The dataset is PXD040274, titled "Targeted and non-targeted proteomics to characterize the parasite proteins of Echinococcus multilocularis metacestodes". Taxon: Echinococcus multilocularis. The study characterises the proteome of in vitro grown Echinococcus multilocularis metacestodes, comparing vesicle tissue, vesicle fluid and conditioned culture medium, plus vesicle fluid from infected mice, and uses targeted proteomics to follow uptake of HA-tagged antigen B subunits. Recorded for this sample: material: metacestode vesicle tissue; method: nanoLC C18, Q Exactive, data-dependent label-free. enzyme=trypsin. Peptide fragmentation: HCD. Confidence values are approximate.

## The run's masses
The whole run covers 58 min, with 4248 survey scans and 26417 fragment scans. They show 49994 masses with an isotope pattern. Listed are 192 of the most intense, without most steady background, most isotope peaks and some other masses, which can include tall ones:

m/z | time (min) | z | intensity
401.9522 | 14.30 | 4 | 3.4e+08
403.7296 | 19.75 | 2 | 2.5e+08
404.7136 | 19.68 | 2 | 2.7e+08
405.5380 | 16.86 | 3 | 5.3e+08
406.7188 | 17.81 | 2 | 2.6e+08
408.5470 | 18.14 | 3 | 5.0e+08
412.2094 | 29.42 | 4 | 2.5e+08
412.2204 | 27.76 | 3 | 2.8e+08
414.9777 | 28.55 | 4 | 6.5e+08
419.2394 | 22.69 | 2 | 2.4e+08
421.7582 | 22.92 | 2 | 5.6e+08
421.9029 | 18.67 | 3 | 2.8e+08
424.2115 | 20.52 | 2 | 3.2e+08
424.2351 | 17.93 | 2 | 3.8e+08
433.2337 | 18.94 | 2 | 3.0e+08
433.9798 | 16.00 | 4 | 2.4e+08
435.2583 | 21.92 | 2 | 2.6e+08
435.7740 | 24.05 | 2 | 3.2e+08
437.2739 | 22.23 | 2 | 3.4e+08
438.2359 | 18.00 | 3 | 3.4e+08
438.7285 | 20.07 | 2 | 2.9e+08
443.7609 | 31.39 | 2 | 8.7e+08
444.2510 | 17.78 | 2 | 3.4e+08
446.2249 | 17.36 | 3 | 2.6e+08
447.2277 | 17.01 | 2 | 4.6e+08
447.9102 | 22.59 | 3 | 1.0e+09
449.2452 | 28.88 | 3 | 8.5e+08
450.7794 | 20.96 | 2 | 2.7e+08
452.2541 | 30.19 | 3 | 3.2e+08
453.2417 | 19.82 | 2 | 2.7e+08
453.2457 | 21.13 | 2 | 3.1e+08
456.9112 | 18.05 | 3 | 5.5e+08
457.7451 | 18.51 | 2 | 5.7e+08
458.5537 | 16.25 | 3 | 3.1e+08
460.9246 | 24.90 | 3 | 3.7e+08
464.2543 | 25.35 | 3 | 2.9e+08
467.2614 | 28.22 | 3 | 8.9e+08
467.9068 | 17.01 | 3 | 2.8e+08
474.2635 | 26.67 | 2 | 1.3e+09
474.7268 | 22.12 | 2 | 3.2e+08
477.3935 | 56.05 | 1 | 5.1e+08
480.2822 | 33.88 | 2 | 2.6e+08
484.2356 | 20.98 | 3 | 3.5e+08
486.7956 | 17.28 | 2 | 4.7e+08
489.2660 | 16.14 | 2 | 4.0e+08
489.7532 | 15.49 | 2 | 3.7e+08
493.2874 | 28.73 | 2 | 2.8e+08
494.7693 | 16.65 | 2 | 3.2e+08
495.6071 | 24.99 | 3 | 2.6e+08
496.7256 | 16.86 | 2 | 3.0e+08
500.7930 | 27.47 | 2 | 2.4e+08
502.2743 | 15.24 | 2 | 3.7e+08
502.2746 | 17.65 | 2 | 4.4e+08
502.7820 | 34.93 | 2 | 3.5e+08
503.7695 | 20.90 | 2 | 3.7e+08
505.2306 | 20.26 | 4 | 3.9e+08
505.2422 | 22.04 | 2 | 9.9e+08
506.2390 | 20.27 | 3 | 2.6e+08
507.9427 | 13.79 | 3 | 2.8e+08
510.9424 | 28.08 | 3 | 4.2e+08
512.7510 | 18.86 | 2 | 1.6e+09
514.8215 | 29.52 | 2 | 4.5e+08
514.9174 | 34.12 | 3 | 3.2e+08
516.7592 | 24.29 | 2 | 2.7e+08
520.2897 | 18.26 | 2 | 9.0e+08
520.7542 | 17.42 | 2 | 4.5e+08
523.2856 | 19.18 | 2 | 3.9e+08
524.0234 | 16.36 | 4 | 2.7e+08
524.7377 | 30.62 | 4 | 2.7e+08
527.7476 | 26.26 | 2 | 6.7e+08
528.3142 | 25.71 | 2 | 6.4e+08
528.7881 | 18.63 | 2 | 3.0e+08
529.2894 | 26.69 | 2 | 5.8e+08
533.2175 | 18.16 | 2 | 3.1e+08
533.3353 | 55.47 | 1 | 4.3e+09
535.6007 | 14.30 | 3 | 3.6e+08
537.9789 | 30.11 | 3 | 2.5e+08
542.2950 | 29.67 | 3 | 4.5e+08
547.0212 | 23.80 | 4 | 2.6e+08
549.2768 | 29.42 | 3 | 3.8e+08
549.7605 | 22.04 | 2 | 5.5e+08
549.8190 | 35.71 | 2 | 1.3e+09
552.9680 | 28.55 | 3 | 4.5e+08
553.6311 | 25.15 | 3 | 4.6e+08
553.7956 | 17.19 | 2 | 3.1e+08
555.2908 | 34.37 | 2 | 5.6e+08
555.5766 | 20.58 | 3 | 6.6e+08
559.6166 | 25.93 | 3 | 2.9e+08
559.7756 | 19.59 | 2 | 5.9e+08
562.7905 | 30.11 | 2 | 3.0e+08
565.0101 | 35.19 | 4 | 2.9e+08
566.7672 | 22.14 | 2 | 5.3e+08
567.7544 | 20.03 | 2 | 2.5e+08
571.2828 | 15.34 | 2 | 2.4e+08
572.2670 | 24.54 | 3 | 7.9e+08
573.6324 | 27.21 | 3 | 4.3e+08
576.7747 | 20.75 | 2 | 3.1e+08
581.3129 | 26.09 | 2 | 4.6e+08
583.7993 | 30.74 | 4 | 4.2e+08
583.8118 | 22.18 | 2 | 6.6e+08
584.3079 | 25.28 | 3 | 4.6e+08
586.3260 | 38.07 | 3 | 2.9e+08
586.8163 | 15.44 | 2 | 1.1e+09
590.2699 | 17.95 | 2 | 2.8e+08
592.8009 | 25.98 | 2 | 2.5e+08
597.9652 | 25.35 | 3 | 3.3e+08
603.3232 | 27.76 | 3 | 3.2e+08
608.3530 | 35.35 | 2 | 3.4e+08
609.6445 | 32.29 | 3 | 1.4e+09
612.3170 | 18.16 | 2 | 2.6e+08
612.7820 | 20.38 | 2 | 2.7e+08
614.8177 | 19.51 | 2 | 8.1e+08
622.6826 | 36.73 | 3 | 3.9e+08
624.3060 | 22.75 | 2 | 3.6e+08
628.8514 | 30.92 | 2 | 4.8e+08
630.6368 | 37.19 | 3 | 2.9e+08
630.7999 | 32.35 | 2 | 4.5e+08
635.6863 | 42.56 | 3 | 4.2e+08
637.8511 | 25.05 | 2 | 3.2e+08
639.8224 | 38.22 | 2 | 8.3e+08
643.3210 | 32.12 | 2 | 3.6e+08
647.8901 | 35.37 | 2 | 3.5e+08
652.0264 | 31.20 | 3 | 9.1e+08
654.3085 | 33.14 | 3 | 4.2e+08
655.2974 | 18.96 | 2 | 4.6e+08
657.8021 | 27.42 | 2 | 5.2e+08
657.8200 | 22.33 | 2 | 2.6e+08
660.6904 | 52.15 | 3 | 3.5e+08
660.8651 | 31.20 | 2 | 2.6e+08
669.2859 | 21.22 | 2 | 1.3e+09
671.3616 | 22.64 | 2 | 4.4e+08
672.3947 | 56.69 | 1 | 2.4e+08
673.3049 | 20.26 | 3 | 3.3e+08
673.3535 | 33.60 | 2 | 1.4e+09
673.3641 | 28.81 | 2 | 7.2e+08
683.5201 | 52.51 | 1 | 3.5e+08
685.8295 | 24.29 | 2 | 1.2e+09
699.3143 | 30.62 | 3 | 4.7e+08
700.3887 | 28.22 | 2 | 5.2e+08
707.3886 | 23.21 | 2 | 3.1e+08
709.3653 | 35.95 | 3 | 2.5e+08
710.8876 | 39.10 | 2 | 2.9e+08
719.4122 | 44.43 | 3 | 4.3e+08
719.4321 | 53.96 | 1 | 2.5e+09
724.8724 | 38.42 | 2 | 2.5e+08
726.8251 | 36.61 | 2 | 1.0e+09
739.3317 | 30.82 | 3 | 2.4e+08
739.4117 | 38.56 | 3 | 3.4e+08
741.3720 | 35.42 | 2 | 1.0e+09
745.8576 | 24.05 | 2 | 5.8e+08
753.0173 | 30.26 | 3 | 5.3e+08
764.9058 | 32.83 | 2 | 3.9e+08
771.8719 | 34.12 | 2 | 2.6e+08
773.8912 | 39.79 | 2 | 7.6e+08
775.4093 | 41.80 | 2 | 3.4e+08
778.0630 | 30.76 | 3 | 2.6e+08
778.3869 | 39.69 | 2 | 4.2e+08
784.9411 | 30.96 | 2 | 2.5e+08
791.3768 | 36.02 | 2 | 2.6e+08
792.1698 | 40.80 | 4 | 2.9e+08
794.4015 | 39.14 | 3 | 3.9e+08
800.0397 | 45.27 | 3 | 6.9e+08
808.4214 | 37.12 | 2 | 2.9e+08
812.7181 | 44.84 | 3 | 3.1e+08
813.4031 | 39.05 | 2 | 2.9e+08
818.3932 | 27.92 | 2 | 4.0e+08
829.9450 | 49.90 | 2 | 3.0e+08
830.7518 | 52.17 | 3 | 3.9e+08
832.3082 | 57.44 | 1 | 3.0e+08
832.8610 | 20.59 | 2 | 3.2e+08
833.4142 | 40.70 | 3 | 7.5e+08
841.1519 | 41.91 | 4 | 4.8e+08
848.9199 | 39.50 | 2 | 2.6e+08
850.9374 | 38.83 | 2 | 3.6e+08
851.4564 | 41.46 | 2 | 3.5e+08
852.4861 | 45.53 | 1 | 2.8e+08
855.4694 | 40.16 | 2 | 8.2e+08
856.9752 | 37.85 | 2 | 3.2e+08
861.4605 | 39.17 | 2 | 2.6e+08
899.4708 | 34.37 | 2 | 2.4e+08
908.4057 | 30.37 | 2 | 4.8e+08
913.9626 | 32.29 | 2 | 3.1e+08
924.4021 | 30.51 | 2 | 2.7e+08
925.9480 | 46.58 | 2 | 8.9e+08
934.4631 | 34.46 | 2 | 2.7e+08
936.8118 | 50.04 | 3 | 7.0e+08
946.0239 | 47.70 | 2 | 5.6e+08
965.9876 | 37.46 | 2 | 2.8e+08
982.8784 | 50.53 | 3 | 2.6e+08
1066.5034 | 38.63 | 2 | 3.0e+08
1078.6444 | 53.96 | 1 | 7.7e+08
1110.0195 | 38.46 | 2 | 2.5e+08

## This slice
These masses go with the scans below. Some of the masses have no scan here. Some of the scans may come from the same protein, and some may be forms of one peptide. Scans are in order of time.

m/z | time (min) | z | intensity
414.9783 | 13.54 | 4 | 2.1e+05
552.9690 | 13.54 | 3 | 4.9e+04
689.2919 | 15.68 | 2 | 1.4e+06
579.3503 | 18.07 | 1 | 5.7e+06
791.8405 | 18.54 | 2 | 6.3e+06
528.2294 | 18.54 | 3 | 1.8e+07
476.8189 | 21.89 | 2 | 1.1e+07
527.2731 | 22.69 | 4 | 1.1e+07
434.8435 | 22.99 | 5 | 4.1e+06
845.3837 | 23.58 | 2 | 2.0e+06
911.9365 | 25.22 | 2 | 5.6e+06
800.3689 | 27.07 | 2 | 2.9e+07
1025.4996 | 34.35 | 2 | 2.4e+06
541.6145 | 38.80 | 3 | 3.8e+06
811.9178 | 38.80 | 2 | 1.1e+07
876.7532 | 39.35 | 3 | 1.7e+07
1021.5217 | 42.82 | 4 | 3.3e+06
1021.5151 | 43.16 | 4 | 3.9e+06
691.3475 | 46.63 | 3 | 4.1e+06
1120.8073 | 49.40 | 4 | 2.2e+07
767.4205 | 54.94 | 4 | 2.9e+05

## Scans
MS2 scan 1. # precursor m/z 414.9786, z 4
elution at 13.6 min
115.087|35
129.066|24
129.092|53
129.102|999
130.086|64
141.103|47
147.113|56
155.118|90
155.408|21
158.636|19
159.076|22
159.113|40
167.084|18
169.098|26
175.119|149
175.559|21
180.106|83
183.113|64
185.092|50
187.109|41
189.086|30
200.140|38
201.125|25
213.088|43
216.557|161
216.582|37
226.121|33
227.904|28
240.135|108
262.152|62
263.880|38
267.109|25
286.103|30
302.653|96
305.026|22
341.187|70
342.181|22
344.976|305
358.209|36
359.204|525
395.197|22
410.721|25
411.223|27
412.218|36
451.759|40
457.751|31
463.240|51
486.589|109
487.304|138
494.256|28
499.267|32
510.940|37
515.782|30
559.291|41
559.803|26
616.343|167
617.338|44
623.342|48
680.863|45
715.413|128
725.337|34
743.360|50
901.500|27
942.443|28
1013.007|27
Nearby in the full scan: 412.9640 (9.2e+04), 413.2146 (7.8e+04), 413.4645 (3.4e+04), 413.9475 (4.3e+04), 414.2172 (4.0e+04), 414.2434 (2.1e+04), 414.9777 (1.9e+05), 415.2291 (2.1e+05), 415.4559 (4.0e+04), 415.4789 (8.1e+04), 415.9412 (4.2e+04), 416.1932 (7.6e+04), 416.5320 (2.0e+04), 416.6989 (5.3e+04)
Fragment matches: 175.119 (y(1)); 262.152 (y(2)); 359.204 (y(3)); 180.106 (y(3)++); 487.304 (y(4)); 616.343 (y(5)); 715.413 (y(6)); 358.209 (y(6)++); 901.500 (y(8)); 515.782 (y(9)++); 559.291 (y(10)++); 623.342 (y(11)++); 680.863 (y(12)++); 486.589 (y(13)+++); 200.140 (b(2)); 412.218 (b(4)); 341.187 (y(3)-H2O); 342.181 (y(3)-NH3); 183.113 (b(2)-NH3); 395.197 (b(4)-NH3); 463.240 (b(9)-NH3++); 410.721 (precursor-NH3++++)
Best hit: KAPDKSESVVEKPSR
Confidence: 0.99
Protein: Vaccinia related kinase 1 (EmuJ_000536800, A0A068Y6Z7)

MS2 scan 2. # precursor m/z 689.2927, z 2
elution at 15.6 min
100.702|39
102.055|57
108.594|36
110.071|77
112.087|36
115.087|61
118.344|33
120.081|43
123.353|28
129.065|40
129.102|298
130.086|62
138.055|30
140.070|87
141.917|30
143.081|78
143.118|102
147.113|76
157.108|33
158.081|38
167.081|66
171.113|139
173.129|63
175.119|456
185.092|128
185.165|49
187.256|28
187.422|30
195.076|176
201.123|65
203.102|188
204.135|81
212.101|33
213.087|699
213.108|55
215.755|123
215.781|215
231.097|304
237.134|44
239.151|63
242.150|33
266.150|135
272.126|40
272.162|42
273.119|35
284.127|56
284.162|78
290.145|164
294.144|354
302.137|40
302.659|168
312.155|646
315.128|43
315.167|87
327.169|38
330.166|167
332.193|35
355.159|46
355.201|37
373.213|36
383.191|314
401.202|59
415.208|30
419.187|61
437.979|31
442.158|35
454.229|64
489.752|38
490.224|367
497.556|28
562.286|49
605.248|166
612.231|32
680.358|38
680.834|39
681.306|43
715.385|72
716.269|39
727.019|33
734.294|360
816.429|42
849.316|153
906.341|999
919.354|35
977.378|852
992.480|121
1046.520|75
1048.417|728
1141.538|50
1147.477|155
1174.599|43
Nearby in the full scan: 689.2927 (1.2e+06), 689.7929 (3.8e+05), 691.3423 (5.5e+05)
Fragment matches: 175.119 (y(1)); 290.145 (y(2)); 419.187 (y(3)); 490.224 (y(4)); 605.248 (y(5)); 734.294 (y(6)); 849.316 (y(7)); 906.341 (y(8)); 977.378 (y(9)); 1048.417 (y(10)); 1147.477 (y(11)); 231.097 (b(2)); 330.166 (b(3)); 401.202 (b(4)); 157.108 (y(1)-H2O); 273.119 (y(2)-NH3); 213.087 (b(2)-H2O); 312.155 (b(3)-H2O); 383.191 (b(4)-H2O); 454.229 (b(5)-H2O); 102.055 (a(1)); 203.102 (a(2)); 115.087 (int(AA-CO)); 129.065 (int(AG)); 143.081 (int(AA)); 143.118 (int(VA-CO)); 171.113 (int(VA)); 173.129 (int(TV-CO)); 201.123 (int(TV)); 242.150 (int(VAA)); 272.162 (int(TVA)); 315.128 (int(AAGD)); 112.087 (immonium R-NH3)
Best hit: ETVAAGDEDAEDR
Confidence: 0.99
Protein: Microfibrillar associated protein 1 (EmuJ_000149200, A0A087VZE9)

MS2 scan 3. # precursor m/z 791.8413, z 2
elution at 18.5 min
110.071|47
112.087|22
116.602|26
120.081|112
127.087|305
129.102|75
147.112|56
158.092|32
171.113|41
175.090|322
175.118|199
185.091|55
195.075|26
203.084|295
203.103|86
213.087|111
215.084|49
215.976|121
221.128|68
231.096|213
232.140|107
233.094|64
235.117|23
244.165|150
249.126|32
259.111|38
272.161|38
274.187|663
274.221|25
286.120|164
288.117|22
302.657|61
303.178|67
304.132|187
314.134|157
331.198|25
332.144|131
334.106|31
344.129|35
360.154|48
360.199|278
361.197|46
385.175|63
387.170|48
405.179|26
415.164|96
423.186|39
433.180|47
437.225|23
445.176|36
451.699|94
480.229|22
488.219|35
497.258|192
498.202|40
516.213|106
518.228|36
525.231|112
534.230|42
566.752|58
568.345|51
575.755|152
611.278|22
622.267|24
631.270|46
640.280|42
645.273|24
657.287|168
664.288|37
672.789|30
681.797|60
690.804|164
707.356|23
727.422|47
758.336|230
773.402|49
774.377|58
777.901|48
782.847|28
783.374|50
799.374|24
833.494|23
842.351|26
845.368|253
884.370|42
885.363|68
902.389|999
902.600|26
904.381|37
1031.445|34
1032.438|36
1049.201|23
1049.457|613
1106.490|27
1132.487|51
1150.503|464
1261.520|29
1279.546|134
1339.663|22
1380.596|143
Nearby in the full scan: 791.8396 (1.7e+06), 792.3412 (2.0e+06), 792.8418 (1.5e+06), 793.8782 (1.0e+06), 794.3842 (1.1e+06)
Fragment matches: 175.118 (y(1)); 232.140 (y(2)); 303.178 (y(3)); 360.199 (y(4)); 497.258 (y(5)); 657.287 (y(6)); 758.336 (y(7)); 845.368 (y(8)); 423.186 (y(8)++); 902.389 (y(9)); 451.699 (y(9)++); 1049.457 (y(10)); 525.231 (y(10)++); 1150.503 (y(11)); 575.755 (y(11)++); 1279.546 (y(12)); 640.280 (y(12)++); 1380.596 (y(13)); 690.804 (y(13)++); 203.084 (b(2)); 304.132 (b(3)); 433.180 (b(4)); 158.092 (y(1)-NH3); 480.229 (y(5)-NH3); 884.370 (y(9)-H2O); 885.363 (y(9)-NH3); 1031.445 (y(10)-H2O); 1032.438 (y(10)-NH3); 1132.487 (y(11)-H2O); 566.752 (y(11)-H2O++); 631.270 (y(12)-H2O++); 681.797 (y(13)-H2O++); 286.120 (b(3)-H2O); 415.164 (b(4)-H2O); 516.213 (b(5)-H2O); 175.090 (a(2)); 405.179 (a(4)); 203.103 (int(TE-CO)); 213.087 (int(TE-H2O)); 215.084 (int(MT-H2O)); 231.096 (int(TE)); 233.094 (int(MT)); 314.134 (int(TET-H2O)); 332.144 (int(TET)); 110.071 (immonium H); 112.087 (immonium R-NH3); 120.081 (immonium F)
Best hit: AMTETFGSTC(cam)HGAGR
Confidence: 0.99
Protein: RNA-splicing ligase RtcB homolog (EmuJ_001000200, A0A068YG30)

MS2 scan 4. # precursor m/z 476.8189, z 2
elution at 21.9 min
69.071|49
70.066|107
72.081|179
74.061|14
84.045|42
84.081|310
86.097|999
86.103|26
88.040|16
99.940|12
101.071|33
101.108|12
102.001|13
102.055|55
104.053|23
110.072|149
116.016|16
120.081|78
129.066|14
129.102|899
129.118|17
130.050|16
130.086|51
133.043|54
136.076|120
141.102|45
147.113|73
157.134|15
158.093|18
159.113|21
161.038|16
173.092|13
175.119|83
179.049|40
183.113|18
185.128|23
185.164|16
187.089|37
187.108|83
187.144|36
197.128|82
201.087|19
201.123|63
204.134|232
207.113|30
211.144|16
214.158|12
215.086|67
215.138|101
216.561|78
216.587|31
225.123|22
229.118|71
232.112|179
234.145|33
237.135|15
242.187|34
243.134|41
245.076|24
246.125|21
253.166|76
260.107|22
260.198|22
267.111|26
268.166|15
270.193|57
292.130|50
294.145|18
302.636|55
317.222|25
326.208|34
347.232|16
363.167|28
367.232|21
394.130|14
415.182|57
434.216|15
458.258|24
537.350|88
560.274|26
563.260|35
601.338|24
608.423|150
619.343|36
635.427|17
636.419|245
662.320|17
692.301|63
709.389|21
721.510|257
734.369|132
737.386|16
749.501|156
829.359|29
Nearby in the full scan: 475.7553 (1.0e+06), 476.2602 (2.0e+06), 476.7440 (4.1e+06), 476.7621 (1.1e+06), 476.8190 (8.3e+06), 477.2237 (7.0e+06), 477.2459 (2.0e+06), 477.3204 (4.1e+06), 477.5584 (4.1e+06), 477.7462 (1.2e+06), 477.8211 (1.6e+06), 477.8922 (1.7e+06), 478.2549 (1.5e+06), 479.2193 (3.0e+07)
Fragment matches: 204.134 (y(2)); 317.222 (y(3)); 270.193 (b(2)); 537.350 (b(5)); 636.419 (b(6)); 749.501 (b(7)); 187.108 (y(2)-NH3); 253.166 (b(2)-NH3); 608.423 (a(6)); 721.510 (a(7)); 268.166 (int(PIG)); 367.232 (int(PIGV)); 70.066 (immonium P); 72.081 (immonium V); 84.081 (immonium K-NH3); 86.097 (immonium L/I); 101.108 (immonium K)
Best hit: LRPIGVIKG
Confidence: 0.95
Protein: RNA-splicing ligase RtcB homolog (EmuJ_001000200, A0A068YG30)

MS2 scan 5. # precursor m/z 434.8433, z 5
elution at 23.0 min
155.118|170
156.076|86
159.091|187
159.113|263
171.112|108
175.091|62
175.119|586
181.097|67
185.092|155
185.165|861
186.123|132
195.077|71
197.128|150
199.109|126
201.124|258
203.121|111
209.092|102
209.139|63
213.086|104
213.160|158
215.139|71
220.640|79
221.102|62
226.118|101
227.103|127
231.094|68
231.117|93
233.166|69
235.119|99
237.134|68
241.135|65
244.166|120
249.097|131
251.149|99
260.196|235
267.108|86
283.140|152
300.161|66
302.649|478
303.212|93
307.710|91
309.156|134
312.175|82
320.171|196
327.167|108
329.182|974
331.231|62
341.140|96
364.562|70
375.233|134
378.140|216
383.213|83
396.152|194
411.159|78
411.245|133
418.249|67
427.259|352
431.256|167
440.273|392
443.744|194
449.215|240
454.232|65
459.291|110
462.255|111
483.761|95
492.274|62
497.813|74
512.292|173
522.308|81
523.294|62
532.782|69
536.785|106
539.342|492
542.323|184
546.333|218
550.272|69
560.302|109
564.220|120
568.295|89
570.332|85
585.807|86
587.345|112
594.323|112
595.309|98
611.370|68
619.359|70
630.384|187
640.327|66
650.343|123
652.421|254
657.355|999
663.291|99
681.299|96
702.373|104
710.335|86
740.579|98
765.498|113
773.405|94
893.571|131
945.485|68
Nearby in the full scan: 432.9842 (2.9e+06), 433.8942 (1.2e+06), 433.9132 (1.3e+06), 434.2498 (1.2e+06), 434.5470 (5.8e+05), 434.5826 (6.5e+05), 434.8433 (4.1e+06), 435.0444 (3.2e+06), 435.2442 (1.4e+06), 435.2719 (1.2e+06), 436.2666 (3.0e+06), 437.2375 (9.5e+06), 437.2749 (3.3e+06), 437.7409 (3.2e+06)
Fragment matches: 303.212 (y(2)); 440.273 (y(3)); 220.640 (y(3)++); 539.342 (y(4)); 652.421 (y(5)); 765.498 (y(6)); 893.571 (y(7)); 497.813 (y(8)++); 546.333 (y(9)++); 364.562 (y(9)+++); 681.299 (b(5)); 522.308 (y(4)-NH3); 630.384 (y(11)-NH3++); 663.291 (b(5)-H2O); 201.124 (a(2)); 159.091 (immonium W)
Best hit: VEEHWVNGKPTQLLVHRK
Confidence: 0.99
Protein: RNA-splicing ligase RtcB homolog (EmuJ_001000200, A0A068YG30)

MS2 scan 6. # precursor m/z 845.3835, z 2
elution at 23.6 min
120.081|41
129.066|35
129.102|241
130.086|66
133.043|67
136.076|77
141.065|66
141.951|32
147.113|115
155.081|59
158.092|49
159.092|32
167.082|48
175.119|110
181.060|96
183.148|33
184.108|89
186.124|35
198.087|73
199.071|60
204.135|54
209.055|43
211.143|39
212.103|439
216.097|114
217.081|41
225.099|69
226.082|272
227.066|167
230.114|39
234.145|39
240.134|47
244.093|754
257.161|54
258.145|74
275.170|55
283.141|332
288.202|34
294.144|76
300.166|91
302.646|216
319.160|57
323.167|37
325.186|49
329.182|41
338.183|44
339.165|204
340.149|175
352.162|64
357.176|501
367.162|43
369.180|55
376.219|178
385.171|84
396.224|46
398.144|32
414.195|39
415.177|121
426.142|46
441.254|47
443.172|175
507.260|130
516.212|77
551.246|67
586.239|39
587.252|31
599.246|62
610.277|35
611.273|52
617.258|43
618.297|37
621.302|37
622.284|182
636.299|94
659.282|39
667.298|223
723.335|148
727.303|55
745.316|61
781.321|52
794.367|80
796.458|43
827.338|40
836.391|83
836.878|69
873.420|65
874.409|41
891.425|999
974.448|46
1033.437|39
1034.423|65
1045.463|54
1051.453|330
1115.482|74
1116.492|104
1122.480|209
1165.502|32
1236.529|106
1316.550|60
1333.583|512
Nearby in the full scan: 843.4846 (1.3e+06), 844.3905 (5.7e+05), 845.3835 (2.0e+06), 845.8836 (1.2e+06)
Fragment matches: 147.113 (y(1)); 275.170 (y(2)); 376.219 (y(3)); 507.260 (y(4)); 636.299 (y(5)); 723.335 (y(6)); 794.367 (y(7)); 891.425 (y(8)); 1051.453 (y(9)); 1122.480 (y(10)); 1236.529 (y(11)); 1333.583 (y(12)); 667.298 (y(12)++); 244.093 (b(2)); 357.176 (b(3)); 129.102 (y(1)-H2O); 130.086 (y(1)-NH3); 257.161 (y(2)-H2O); 258.145 (y(2)-NH3); 618.297 (y(5)-H2O); 873.420 (y(8)-H2O); 874.409 (y(8)-NH3); 1033.437 (y(9)-H2O); 1034.423 (y(9)-NH3); 1316.550 (y(12)-NH3); 226.082 (b(2)-H2O); 227.066 (b(2)-NH3); 339.165 (b(3)-H2O); 340.149 (b(3)-NH3); 551.246 (b(5)-NH3); 621.302 (b(6)-H2O); 622.284 (b(6)-NH3); 781.321 (b(7)-H2O); 1165.502 (b(11)-H2O); 216.097 (a(2)); 329.182 (a(3)); 836.878 (precursor-NH3++); 183.148 (int(LP-CO)); 184.108 (int(PN-CO)); 199.071 (int(SE-H2O)); 211.143 (int(LP)); 212.103 (int(PN)); 217.081 (int(SE)); 230.114 (int(TQ)); 283.141 (int(PNA)); 325.186 (int(LPN)); 385.171 (int(PASE)); 396.224 (int(LPNA)); 443.172 (int(PNAC(cam))); 516.212 (int(PASEM)); 617.258 (int(PASEMT)); 133.043 (immonium C(cam))
Best hit: QDLPNAC(cam)PASEMTQK
Confidence: 0.99
Protein: ADP-ribosylation factor (EmuJ_000254750, A0A087W294)

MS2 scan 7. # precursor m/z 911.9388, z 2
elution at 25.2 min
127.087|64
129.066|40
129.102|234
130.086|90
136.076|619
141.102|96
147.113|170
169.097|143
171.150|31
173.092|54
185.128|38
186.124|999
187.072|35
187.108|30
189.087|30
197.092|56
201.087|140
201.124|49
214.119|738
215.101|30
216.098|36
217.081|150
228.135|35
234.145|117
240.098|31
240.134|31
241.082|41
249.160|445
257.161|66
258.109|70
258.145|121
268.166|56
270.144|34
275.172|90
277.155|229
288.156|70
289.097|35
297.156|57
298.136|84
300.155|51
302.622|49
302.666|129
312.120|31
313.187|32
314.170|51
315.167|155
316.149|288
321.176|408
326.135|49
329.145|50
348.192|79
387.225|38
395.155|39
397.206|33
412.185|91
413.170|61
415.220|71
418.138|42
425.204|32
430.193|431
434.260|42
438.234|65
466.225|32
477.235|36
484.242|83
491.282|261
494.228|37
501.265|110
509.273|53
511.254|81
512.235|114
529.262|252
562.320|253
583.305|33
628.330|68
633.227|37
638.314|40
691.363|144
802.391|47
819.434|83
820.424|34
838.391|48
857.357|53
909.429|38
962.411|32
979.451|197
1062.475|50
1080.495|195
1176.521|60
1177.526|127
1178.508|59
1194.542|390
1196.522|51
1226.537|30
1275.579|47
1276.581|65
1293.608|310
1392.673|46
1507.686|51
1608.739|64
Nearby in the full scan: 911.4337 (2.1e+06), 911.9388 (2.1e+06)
Fragment matches: 147.113 (y(1)); 234.145 (y(2)); 321.176 (y(3)); 434.260 (y(4)); 491.282 (y(5)); 562.320 (y(6)); 691.363 (y(7)); 979.451 (y(9)); 1080.495 (y(10)); 1194.542 (y(11)); 1293.608 (y(12)); 1392.673 (y(13)); 1608.739 (y(15)); 214.119 (b(2)); 315.167 (b(3)); 430.193 (b(4)); 529.262 (b(5)); 628.330 (b(6)); 129.102 (y(1)-H2O); 130.086 (y(1)-NH3); 802.391 (y(8)-NH3); 1176.521 (y(11)-H2O); 1276.581 (y(12)-NH3); 197.092 (b(2)-NH3); 297.156 (b(3)-H2O); 412.185 (b(4)-H2O); 413.170 (b(4)-NH3); 511.254 (b(5)-H2O); 512.235 (b(5)-NH3); 186.124 (a(2)); 501.265 (a(5)); 129.066 (int(AG)); 173.092 (int(EA-CO)); 187.108 (int(DV-CO)); 189.087 (int(TD-CO)); 201.087 (int(EA)); 201.124 (int(VT)); 215.101 (int(DV)); 216.098 (int(NT)); 217.081 (int(TD)); 240.098 (int(QE-H2O)); 240.134 (int(GIS-H2O)); 258.109 (int(QE)); 258.145 (int(GIS)); 270.144 (int(ISS-H2O)); 288.156 (int(ISS)); 289.097 (int(C(cam)Q)); 313.187 (int(VVN)); 314.170 (int(DVV)); 316.149 (int(VTD)); 329.145 (int(QEA)); 415.220 (int(VTDV)); 418.138 (int(C(cam)QE)); 1177.526 (y(11)-H2O 13C)
Best hit: NVTDVVNTC(cam)QEAGISSK isolated at M+1
Confidence: 0.99
Protein: RNA-splicing ligase RtcB homolog (EmuJ_001000200, A0A068YG30)

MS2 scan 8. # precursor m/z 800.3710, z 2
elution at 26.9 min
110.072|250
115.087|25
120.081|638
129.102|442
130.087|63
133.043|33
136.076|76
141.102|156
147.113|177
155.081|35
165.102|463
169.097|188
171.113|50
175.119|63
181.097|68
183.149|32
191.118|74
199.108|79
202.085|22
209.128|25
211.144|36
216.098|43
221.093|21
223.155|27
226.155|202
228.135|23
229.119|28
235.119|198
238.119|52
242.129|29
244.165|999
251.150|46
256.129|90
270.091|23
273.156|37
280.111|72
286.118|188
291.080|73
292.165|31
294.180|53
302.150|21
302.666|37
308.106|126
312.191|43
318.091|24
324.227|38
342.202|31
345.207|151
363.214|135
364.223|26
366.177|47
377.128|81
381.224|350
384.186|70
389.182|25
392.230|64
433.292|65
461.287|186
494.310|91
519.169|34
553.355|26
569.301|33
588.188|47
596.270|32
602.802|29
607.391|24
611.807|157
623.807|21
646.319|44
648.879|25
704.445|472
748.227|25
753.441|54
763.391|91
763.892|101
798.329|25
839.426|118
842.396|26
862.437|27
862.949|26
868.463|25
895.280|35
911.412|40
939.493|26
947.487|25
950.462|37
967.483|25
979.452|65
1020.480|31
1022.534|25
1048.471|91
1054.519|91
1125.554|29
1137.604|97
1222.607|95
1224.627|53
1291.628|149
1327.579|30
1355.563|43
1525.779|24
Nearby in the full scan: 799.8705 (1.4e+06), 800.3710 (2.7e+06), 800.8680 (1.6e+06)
Fragment matches: none made
Best hit: no peptide assigned

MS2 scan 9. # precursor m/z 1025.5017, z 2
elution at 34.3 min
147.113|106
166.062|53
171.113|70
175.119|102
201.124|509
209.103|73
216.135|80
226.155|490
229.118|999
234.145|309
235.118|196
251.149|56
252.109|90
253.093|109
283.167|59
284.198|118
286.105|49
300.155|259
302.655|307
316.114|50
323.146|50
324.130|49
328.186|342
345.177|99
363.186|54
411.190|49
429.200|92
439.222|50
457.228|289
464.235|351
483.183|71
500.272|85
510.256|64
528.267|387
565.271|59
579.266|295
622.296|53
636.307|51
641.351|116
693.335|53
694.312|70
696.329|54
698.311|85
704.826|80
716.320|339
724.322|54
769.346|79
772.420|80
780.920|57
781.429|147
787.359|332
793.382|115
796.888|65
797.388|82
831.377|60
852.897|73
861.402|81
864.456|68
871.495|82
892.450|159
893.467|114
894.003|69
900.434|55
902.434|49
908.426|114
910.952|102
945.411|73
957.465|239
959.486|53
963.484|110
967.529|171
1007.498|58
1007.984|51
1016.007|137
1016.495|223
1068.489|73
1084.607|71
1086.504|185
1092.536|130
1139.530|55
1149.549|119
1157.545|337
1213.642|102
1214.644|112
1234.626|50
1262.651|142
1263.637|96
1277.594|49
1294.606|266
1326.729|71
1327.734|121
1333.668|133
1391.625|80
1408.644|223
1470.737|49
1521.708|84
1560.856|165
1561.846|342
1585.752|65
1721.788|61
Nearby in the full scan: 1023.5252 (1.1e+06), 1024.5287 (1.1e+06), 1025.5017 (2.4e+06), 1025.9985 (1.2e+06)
Fragment matches: none made
Best hit: no peptide assigned

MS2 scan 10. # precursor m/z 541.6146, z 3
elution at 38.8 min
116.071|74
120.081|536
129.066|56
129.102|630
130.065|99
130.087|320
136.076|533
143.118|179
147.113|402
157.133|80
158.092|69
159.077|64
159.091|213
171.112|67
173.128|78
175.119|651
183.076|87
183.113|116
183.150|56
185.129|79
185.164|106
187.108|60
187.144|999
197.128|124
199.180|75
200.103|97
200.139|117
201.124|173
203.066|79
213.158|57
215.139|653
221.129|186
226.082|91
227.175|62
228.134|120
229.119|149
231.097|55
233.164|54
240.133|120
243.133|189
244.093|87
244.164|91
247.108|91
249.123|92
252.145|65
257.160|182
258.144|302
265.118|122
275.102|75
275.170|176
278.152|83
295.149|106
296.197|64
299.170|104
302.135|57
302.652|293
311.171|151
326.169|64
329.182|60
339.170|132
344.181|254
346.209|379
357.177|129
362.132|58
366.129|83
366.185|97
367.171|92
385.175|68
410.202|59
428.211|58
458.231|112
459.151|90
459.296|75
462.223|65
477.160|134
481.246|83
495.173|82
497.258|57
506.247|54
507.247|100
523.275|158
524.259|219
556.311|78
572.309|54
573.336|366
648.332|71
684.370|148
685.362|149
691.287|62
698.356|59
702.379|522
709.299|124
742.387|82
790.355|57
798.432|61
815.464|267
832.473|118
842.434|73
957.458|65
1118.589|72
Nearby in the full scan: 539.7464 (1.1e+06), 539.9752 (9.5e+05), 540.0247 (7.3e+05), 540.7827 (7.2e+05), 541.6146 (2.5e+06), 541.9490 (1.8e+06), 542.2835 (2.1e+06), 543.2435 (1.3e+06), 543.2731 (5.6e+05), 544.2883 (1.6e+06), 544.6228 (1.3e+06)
Fragment matches: 147.113 (y(1)); 275.170 (y(2)); 346.209 (y(3)); 459.296 (y(4)); 573.336 (y(5)); 702.379 (y(6)); 815.464 (y(7)); 215.139 (b(2)); 344.181 (b(3)); 507.247 (b(4)); 709.299 (b(6)); 129.102 (y(1)-H2O); 130.087 (y(1)-NH3); 257.160 (y(2)-H2O); 258.144 (y(2)-NH3); 329.182 (y(3)-NH3); 556.311 (y(5)-NH3); 684.370 (y(6)-H2O); 798.432 (y(7)-NH3); 197.128 (b(2)-H2O); 326.169 (b(3)-H2O); 691.287 (b(6)-H2O); 790.355 (b(7)-H2O); 187.144 (a(2)); 157.133 (int(LA-CO)); 185.129 (int(LA)); 185.164 (int(VL-CO)); 200.103 (int(AQ)); 200.139 (int(NL-CO)); 203.066 (int(SD)); 213.158 (int(VL)); 226.082 (int(EN-H2O)); 228.134 (int(NL)); 243.133 (int(LE)); 244.093 (int(EN)); 299.170 (int(NLA)); 302.135 (int(SDV)); 357.177 (int(LEN)); 366.129 (int(YSD)); 428.211 (int(ENLA)); 495.173 (int(EYSD)); 136.076 (immonium Y)
Best hit: TLEYSDVLENLAQK
Confidence: 0.99
Protein: RNA-splicing ligase RtcB homolog (EmuJ_001000200, A0A068YG30)

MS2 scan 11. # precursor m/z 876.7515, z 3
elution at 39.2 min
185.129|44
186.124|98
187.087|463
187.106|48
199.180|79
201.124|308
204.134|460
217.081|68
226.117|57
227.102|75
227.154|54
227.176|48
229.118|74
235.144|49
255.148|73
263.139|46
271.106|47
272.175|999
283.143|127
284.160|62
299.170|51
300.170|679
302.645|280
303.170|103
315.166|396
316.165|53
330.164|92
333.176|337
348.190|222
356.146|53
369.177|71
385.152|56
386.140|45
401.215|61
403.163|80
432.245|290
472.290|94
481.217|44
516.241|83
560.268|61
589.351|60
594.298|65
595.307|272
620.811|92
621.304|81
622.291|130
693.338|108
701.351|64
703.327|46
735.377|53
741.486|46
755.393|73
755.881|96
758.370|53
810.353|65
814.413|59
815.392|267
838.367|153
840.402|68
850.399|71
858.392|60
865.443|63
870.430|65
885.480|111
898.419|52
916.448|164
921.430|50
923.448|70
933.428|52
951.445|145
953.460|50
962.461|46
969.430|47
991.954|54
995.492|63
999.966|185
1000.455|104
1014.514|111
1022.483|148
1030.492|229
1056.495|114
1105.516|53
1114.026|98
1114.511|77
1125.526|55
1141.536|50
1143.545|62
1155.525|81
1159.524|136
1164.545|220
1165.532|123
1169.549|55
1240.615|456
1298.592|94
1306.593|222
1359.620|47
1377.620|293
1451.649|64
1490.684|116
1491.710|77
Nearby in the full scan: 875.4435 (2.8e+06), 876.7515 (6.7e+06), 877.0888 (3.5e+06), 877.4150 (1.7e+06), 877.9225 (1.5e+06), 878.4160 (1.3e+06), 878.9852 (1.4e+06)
Fragment matches: none made
Best hit: no confident match
Part of the spectrum fits: LWTDLGQEGHLAFENTGYYVEGK (3+), giving 204.134 (y(2)); 300.170 (b(2)); 333.176 (y(3)); 401.215 (b(3)); 432.245 (y(4)); 516.241 (b(4)); 595.307 (y(5)); 758.370 (y(6)); 814.413 (b(7)); 815.392 (y(7)); 1159.524 (y(10)); 1306.593 (y(11))

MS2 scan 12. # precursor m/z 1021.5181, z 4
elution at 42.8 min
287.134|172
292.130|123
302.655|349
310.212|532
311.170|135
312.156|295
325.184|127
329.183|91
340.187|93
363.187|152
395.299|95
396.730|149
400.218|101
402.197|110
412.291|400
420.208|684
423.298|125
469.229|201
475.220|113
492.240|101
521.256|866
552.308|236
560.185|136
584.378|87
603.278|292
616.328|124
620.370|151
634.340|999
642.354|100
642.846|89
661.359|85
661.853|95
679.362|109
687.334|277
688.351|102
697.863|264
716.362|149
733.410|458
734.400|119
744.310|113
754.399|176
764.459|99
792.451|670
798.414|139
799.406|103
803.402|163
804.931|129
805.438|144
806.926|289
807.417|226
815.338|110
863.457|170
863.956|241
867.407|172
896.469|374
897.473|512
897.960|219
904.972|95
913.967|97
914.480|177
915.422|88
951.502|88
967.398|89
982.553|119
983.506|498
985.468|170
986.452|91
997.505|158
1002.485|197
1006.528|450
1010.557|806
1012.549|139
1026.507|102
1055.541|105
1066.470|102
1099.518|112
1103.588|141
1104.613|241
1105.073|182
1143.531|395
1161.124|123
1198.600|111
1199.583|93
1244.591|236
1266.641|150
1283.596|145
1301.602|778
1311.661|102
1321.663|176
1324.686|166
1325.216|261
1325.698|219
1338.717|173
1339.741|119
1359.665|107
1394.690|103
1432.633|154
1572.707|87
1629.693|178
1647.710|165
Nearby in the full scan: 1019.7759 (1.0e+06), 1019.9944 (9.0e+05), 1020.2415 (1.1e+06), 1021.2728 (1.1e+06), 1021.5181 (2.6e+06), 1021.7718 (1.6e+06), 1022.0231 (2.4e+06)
Fragment matches: 363.187 (y(3)); 420.208 (y(4)); 521.256 (y(5)); 634.340 (y(6)); 733.410 (y(7)); 896.469 (y(8)); 983.506 (y(9)); 1143.531 (y(10)); 1244.591 (y(11)); 1301.602 (y(12)); 1432.633 (y(13)); 1647.710 (y(16)); 687.334 (b(6)); 897.473 (b(8)); 1010.557 (b(9)); 661.359 (b(12)++); 806.926 (b(14)++); 863.457 (b(15)++); 1006.528 (b(18)++); 1161.124 (b(21)++); 1325.216 (b(25)++); 402.197 (y(4)-H2O); 616.328 (y(6)-H2O); 1283.596 (y(12)-H2O); 1572.707 (y(15)-H2O); 1026.507 (y(20)-H2O++); 798.414 (b(14)-NH3++); 904.972 (b(16)-H2O++); 997.505 (b(18)-H2O++); 287.134 (int(TGQ)); 292.130 (int(YQ)); 310.212 (int(IPV)); 312.156 (int(PVD)); 325.184 (int(QPV)); 329.183 (int(IGGT)); 400.218 (int(QLTG)); 423.298 (int(LIPV)); 469.229 (int(PPHH)); 475.220 (int(PVDY)); 603.278 (int(PVDYQ)); 679.362 (int(PPHHPL)); 716.362 (int(PVDYQL)); 863.956 (b(15)++ 13C)
Best hit: AFPPHHPLIPVDYQLTGQPVLIGGTMGTC(cam)SYVLTGTDK isolated at M+2
Confidence: 0.75
Runners-up: AFPPHHPLIPVDYQ(deam)LTGQPVLIGGTMGTC(cam)SYVLTGTDK isolated at M+1 (prob. 0.10); AFPPHHPLIPVDYQLTGQ(deam)PVLIGGTMGTC(cam)SYVLTGTDK isolated at M+1 (prob. 0.10)
The 1 Da shift has two readings: isotope or deamidation.
Protein: RNA-splicing ligase RtcB homolog (EmuJ_001000200, A0A068YG30)

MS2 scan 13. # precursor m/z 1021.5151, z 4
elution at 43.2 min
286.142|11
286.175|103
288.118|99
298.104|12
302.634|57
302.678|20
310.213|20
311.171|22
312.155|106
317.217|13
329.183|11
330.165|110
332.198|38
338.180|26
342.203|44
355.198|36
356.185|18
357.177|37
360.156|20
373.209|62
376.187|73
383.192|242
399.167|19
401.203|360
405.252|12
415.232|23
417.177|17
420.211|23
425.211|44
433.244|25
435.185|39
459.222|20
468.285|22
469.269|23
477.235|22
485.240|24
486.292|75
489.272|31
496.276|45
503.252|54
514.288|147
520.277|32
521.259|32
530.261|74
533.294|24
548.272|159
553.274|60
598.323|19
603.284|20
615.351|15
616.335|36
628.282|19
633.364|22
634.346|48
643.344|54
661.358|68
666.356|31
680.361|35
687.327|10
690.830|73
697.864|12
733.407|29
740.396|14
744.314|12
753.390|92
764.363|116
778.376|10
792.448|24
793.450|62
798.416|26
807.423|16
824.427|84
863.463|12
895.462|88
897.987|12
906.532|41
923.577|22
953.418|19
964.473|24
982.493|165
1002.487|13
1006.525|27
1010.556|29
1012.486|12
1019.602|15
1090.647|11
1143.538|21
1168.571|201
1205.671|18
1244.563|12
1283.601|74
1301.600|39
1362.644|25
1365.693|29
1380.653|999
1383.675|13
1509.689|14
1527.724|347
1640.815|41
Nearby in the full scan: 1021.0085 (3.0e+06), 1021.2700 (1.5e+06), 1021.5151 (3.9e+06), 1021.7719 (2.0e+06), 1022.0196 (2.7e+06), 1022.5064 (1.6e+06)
Fragment matches: 420.211 (y(4)); 521.259 (y(5)); 634.346 (y(6)); 733.407 (y(7)); 1143.538 (y(10)); 1244.563 (y(11)); 1301.600 (y(12)); 687.327 (b(6)); 1010.556 (b(9)); 661.358 (b(12)++); 863.463 (b(15)++); 1006.525 (b(18)++); 503.252 (y(5)-H2O); 616.335 (y(6)-H2O); 1283.601 (y(12)-H2O); 1527.724 (y(29)-NH3++); 1640.815 (y(31)-NH3++); 798.416 (b(14)-NH3++)
Best hit: AFPPHHPLIPVDYQLTGQPVLIGGTMGTC(cam)SYVLTGTDK isolated at M+2
Confidence: 0.65
Runners-up: AFPPHHPLIPVDYQLTGQ(deam)PVLIGGTMGTC(cam)SYVLTGTDK isolated at M+1 (prob. 0.15); AFPPHHPLIPVDYQ(deam)LTGQPVLIGGTMGTC(cam)SYVLTGTDK isolated at M+1 (prob. 0.05)
The 1 Da shift has two readings: isotope or deamidation.
Protein: RNA-splicing ligase RtcB homolog (EmuJ_001000200, A0A068YG30)

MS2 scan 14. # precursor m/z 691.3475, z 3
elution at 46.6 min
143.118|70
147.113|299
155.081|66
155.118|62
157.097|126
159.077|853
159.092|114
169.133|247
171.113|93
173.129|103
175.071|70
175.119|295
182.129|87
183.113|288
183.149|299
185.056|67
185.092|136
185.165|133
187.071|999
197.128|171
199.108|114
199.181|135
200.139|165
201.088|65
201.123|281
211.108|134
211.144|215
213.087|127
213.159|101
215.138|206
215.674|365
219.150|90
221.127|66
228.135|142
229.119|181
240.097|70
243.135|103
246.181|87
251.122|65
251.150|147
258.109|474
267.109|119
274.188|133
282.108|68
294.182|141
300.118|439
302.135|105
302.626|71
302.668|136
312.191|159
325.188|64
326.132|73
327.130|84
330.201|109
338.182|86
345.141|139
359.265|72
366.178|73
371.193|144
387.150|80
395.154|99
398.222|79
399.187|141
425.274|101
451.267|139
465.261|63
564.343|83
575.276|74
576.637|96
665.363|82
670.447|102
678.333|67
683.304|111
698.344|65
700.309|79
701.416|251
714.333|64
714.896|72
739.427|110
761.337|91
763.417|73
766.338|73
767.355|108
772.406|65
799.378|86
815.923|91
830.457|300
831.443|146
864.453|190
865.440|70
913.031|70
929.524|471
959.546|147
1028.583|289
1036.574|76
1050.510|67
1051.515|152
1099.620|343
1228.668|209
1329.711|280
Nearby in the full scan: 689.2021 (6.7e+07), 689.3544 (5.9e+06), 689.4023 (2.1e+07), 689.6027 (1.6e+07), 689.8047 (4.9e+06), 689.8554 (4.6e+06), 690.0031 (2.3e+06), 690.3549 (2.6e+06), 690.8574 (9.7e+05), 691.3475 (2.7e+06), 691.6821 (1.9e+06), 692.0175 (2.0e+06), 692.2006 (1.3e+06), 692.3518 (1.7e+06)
Fragment matches: 175.119 (y(1)); 338.182 (y(2)); 451.267 (y(3)); 564.343 (y(4)); 701.416 (y(5)); 830.457 (y(6)); 929.524 (y(7)); 465.261 (y(7)++); 1028.583 (y(8)); 1099.620 (y(9)); 1228.668 (y(10)); 1329.711 (y(11)); 665.363 (y(11)++); 714.896 (y(12)++); 772.406 (y(13)++); 815.923 (y(14)++); 864.453 (y(15)++); 187.071 (b(2)); 258.109 (b(3)); 345.141 (b(4)); 240.097 (b(3)-H2O); 327.130 (b(4)-H2O); 159.077 (a(2)); 282.108 (int(PSD-H2O)); 300.118 (int(PSD)); 302.135 (int(SDV)); 366.178 (int(VEH)); 387.150 (int(SPSD)); 399.187 (int(PSDV))
Best hit: DAASPSDVTEAVVEHILYR
Confidence: 0.99
Protein: UDP galactose 4 epimerase (EmuJ_000984900, A0A068YIY0)

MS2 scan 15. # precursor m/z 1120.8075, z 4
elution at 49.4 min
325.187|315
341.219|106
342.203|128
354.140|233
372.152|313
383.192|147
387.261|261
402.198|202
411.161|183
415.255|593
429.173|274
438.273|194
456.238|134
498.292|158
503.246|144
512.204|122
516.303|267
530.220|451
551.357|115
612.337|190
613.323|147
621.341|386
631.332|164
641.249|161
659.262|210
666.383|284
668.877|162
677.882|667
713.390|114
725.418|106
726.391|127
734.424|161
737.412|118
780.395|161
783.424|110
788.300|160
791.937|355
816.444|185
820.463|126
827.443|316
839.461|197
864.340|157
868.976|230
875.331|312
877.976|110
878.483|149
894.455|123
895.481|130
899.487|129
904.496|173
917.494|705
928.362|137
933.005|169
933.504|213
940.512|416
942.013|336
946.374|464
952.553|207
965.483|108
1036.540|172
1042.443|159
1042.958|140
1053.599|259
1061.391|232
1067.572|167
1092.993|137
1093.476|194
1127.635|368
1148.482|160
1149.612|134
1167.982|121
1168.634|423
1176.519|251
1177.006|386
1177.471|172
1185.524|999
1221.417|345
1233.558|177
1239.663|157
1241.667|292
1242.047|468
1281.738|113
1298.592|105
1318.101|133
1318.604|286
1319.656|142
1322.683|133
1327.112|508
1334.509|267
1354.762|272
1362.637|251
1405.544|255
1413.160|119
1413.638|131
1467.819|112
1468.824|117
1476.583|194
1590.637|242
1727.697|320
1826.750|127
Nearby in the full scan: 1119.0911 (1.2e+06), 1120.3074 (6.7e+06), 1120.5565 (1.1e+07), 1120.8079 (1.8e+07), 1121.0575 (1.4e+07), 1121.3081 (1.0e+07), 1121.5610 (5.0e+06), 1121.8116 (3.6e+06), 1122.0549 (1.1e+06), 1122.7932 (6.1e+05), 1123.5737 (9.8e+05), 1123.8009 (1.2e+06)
Fragment matches: none made
Best hit: unknown

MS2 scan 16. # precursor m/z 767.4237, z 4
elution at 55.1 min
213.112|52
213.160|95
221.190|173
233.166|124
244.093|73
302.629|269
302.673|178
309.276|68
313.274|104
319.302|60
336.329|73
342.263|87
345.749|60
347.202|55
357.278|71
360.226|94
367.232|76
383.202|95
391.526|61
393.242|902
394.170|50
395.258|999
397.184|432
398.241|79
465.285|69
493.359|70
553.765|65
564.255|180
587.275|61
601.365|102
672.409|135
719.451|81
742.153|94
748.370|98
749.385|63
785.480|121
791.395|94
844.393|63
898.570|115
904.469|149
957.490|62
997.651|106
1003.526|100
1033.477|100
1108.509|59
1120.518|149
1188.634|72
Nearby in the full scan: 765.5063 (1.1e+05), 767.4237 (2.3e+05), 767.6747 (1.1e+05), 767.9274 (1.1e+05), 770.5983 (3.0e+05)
Fragment matches: none made
Best hit: unknown

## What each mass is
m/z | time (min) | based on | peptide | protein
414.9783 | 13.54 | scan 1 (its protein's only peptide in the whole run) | KAPDKSESVVEKPSR | Vaccinia related kinase 1 (A0A068Y6Z7) (rests on one peptide)
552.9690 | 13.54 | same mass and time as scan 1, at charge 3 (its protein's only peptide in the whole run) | KAPDKSESVVEKPSR | Vaccinia related kinase 1 (A0A068Y6Z7) (rests on one peptide)
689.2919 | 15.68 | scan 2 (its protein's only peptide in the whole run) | ETVAAGDEDAEDR | Microfibrillar associated protein 1 (A0A087VZE9) (rests on one peptide)
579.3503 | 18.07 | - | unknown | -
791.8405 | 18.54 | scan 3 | AMTETFGSTC(cam)HGAGR | RNA-splicing ligase RtcB homolog (A0A068YG30)
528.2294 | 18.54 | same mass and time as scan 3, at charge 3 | AMTETFGSTC(cam)HGAGR | RNA-splicing ligase RtcB homolog (A0A068YG30)
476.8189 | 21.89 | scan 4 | LRPIGVIKG | RNA-splicing ligase RtcB homolog (A0A068YG30)
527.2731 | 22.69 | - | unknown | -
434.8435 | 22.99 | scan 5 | VEEHWVNGKPTQLLVHRK | RNA-splicing ligase RtcB homolog (A0A068YG30)
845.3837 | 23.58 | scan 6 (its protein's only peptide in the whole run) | QDLPNAC(cam)PASEMTQK | ADP-ribosylation factor (A0A087W294) (rests on one peptide)
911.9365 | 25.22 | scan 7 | NVTDVVNTC(cam)QEAGISSK isolated at M+1 | RNA-splicing ligase RtcB homolog (A0A068YG30)
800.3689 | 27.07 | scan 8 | unknown | -
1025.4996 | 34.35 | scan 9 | unknown | -
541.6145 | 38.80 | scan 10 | TLEYSDVLENLAQK | RNA-splicing ligase RtcB homolog (A0A068YG30)
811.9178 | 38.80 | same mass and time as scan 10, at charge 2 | TLEYSDVLENLAQK | RNA-splicing ligase RtcB homolog (A0A068YG30)
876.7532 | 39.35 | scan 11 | unknown | -
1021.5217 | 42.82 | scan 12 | AFPPHHPLIPVDYQLTGQPVLIGGTMGTC(cam)SYVLTGTDK isolated at M+2 (uncertain) | RNA-splicing ligase RtcB homolog (A0A068YG30)
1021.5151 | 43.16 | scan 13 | AFPPHHPLIPVDYQLTGQPVLIGGTMGTC(cam)SYVLTGTDK isolated at M+2 (uncertain) | RNA-splicing ligase RtcB homolog (A0A068YG30)
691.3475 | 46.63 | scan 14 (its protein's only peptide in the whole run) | DAASPSDVTEAVVEHILYR | UDP galactose 4 epimerase (A0A068YIY0) (rests on one peptide)
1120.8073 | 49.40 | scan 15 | unknown | -
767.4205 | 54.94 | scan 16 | unknown | -

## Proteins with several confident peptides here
- Scans 3, 4, 5, 7, 10, 12 and 13: 6 peptides of RNA-splicing ligase RtcB homolog (EmuJ_001000200, A0A068YG30). These scans cover residues 358-375, 380-432, 442-455, 477-493 and 497-505 of its 505 residues.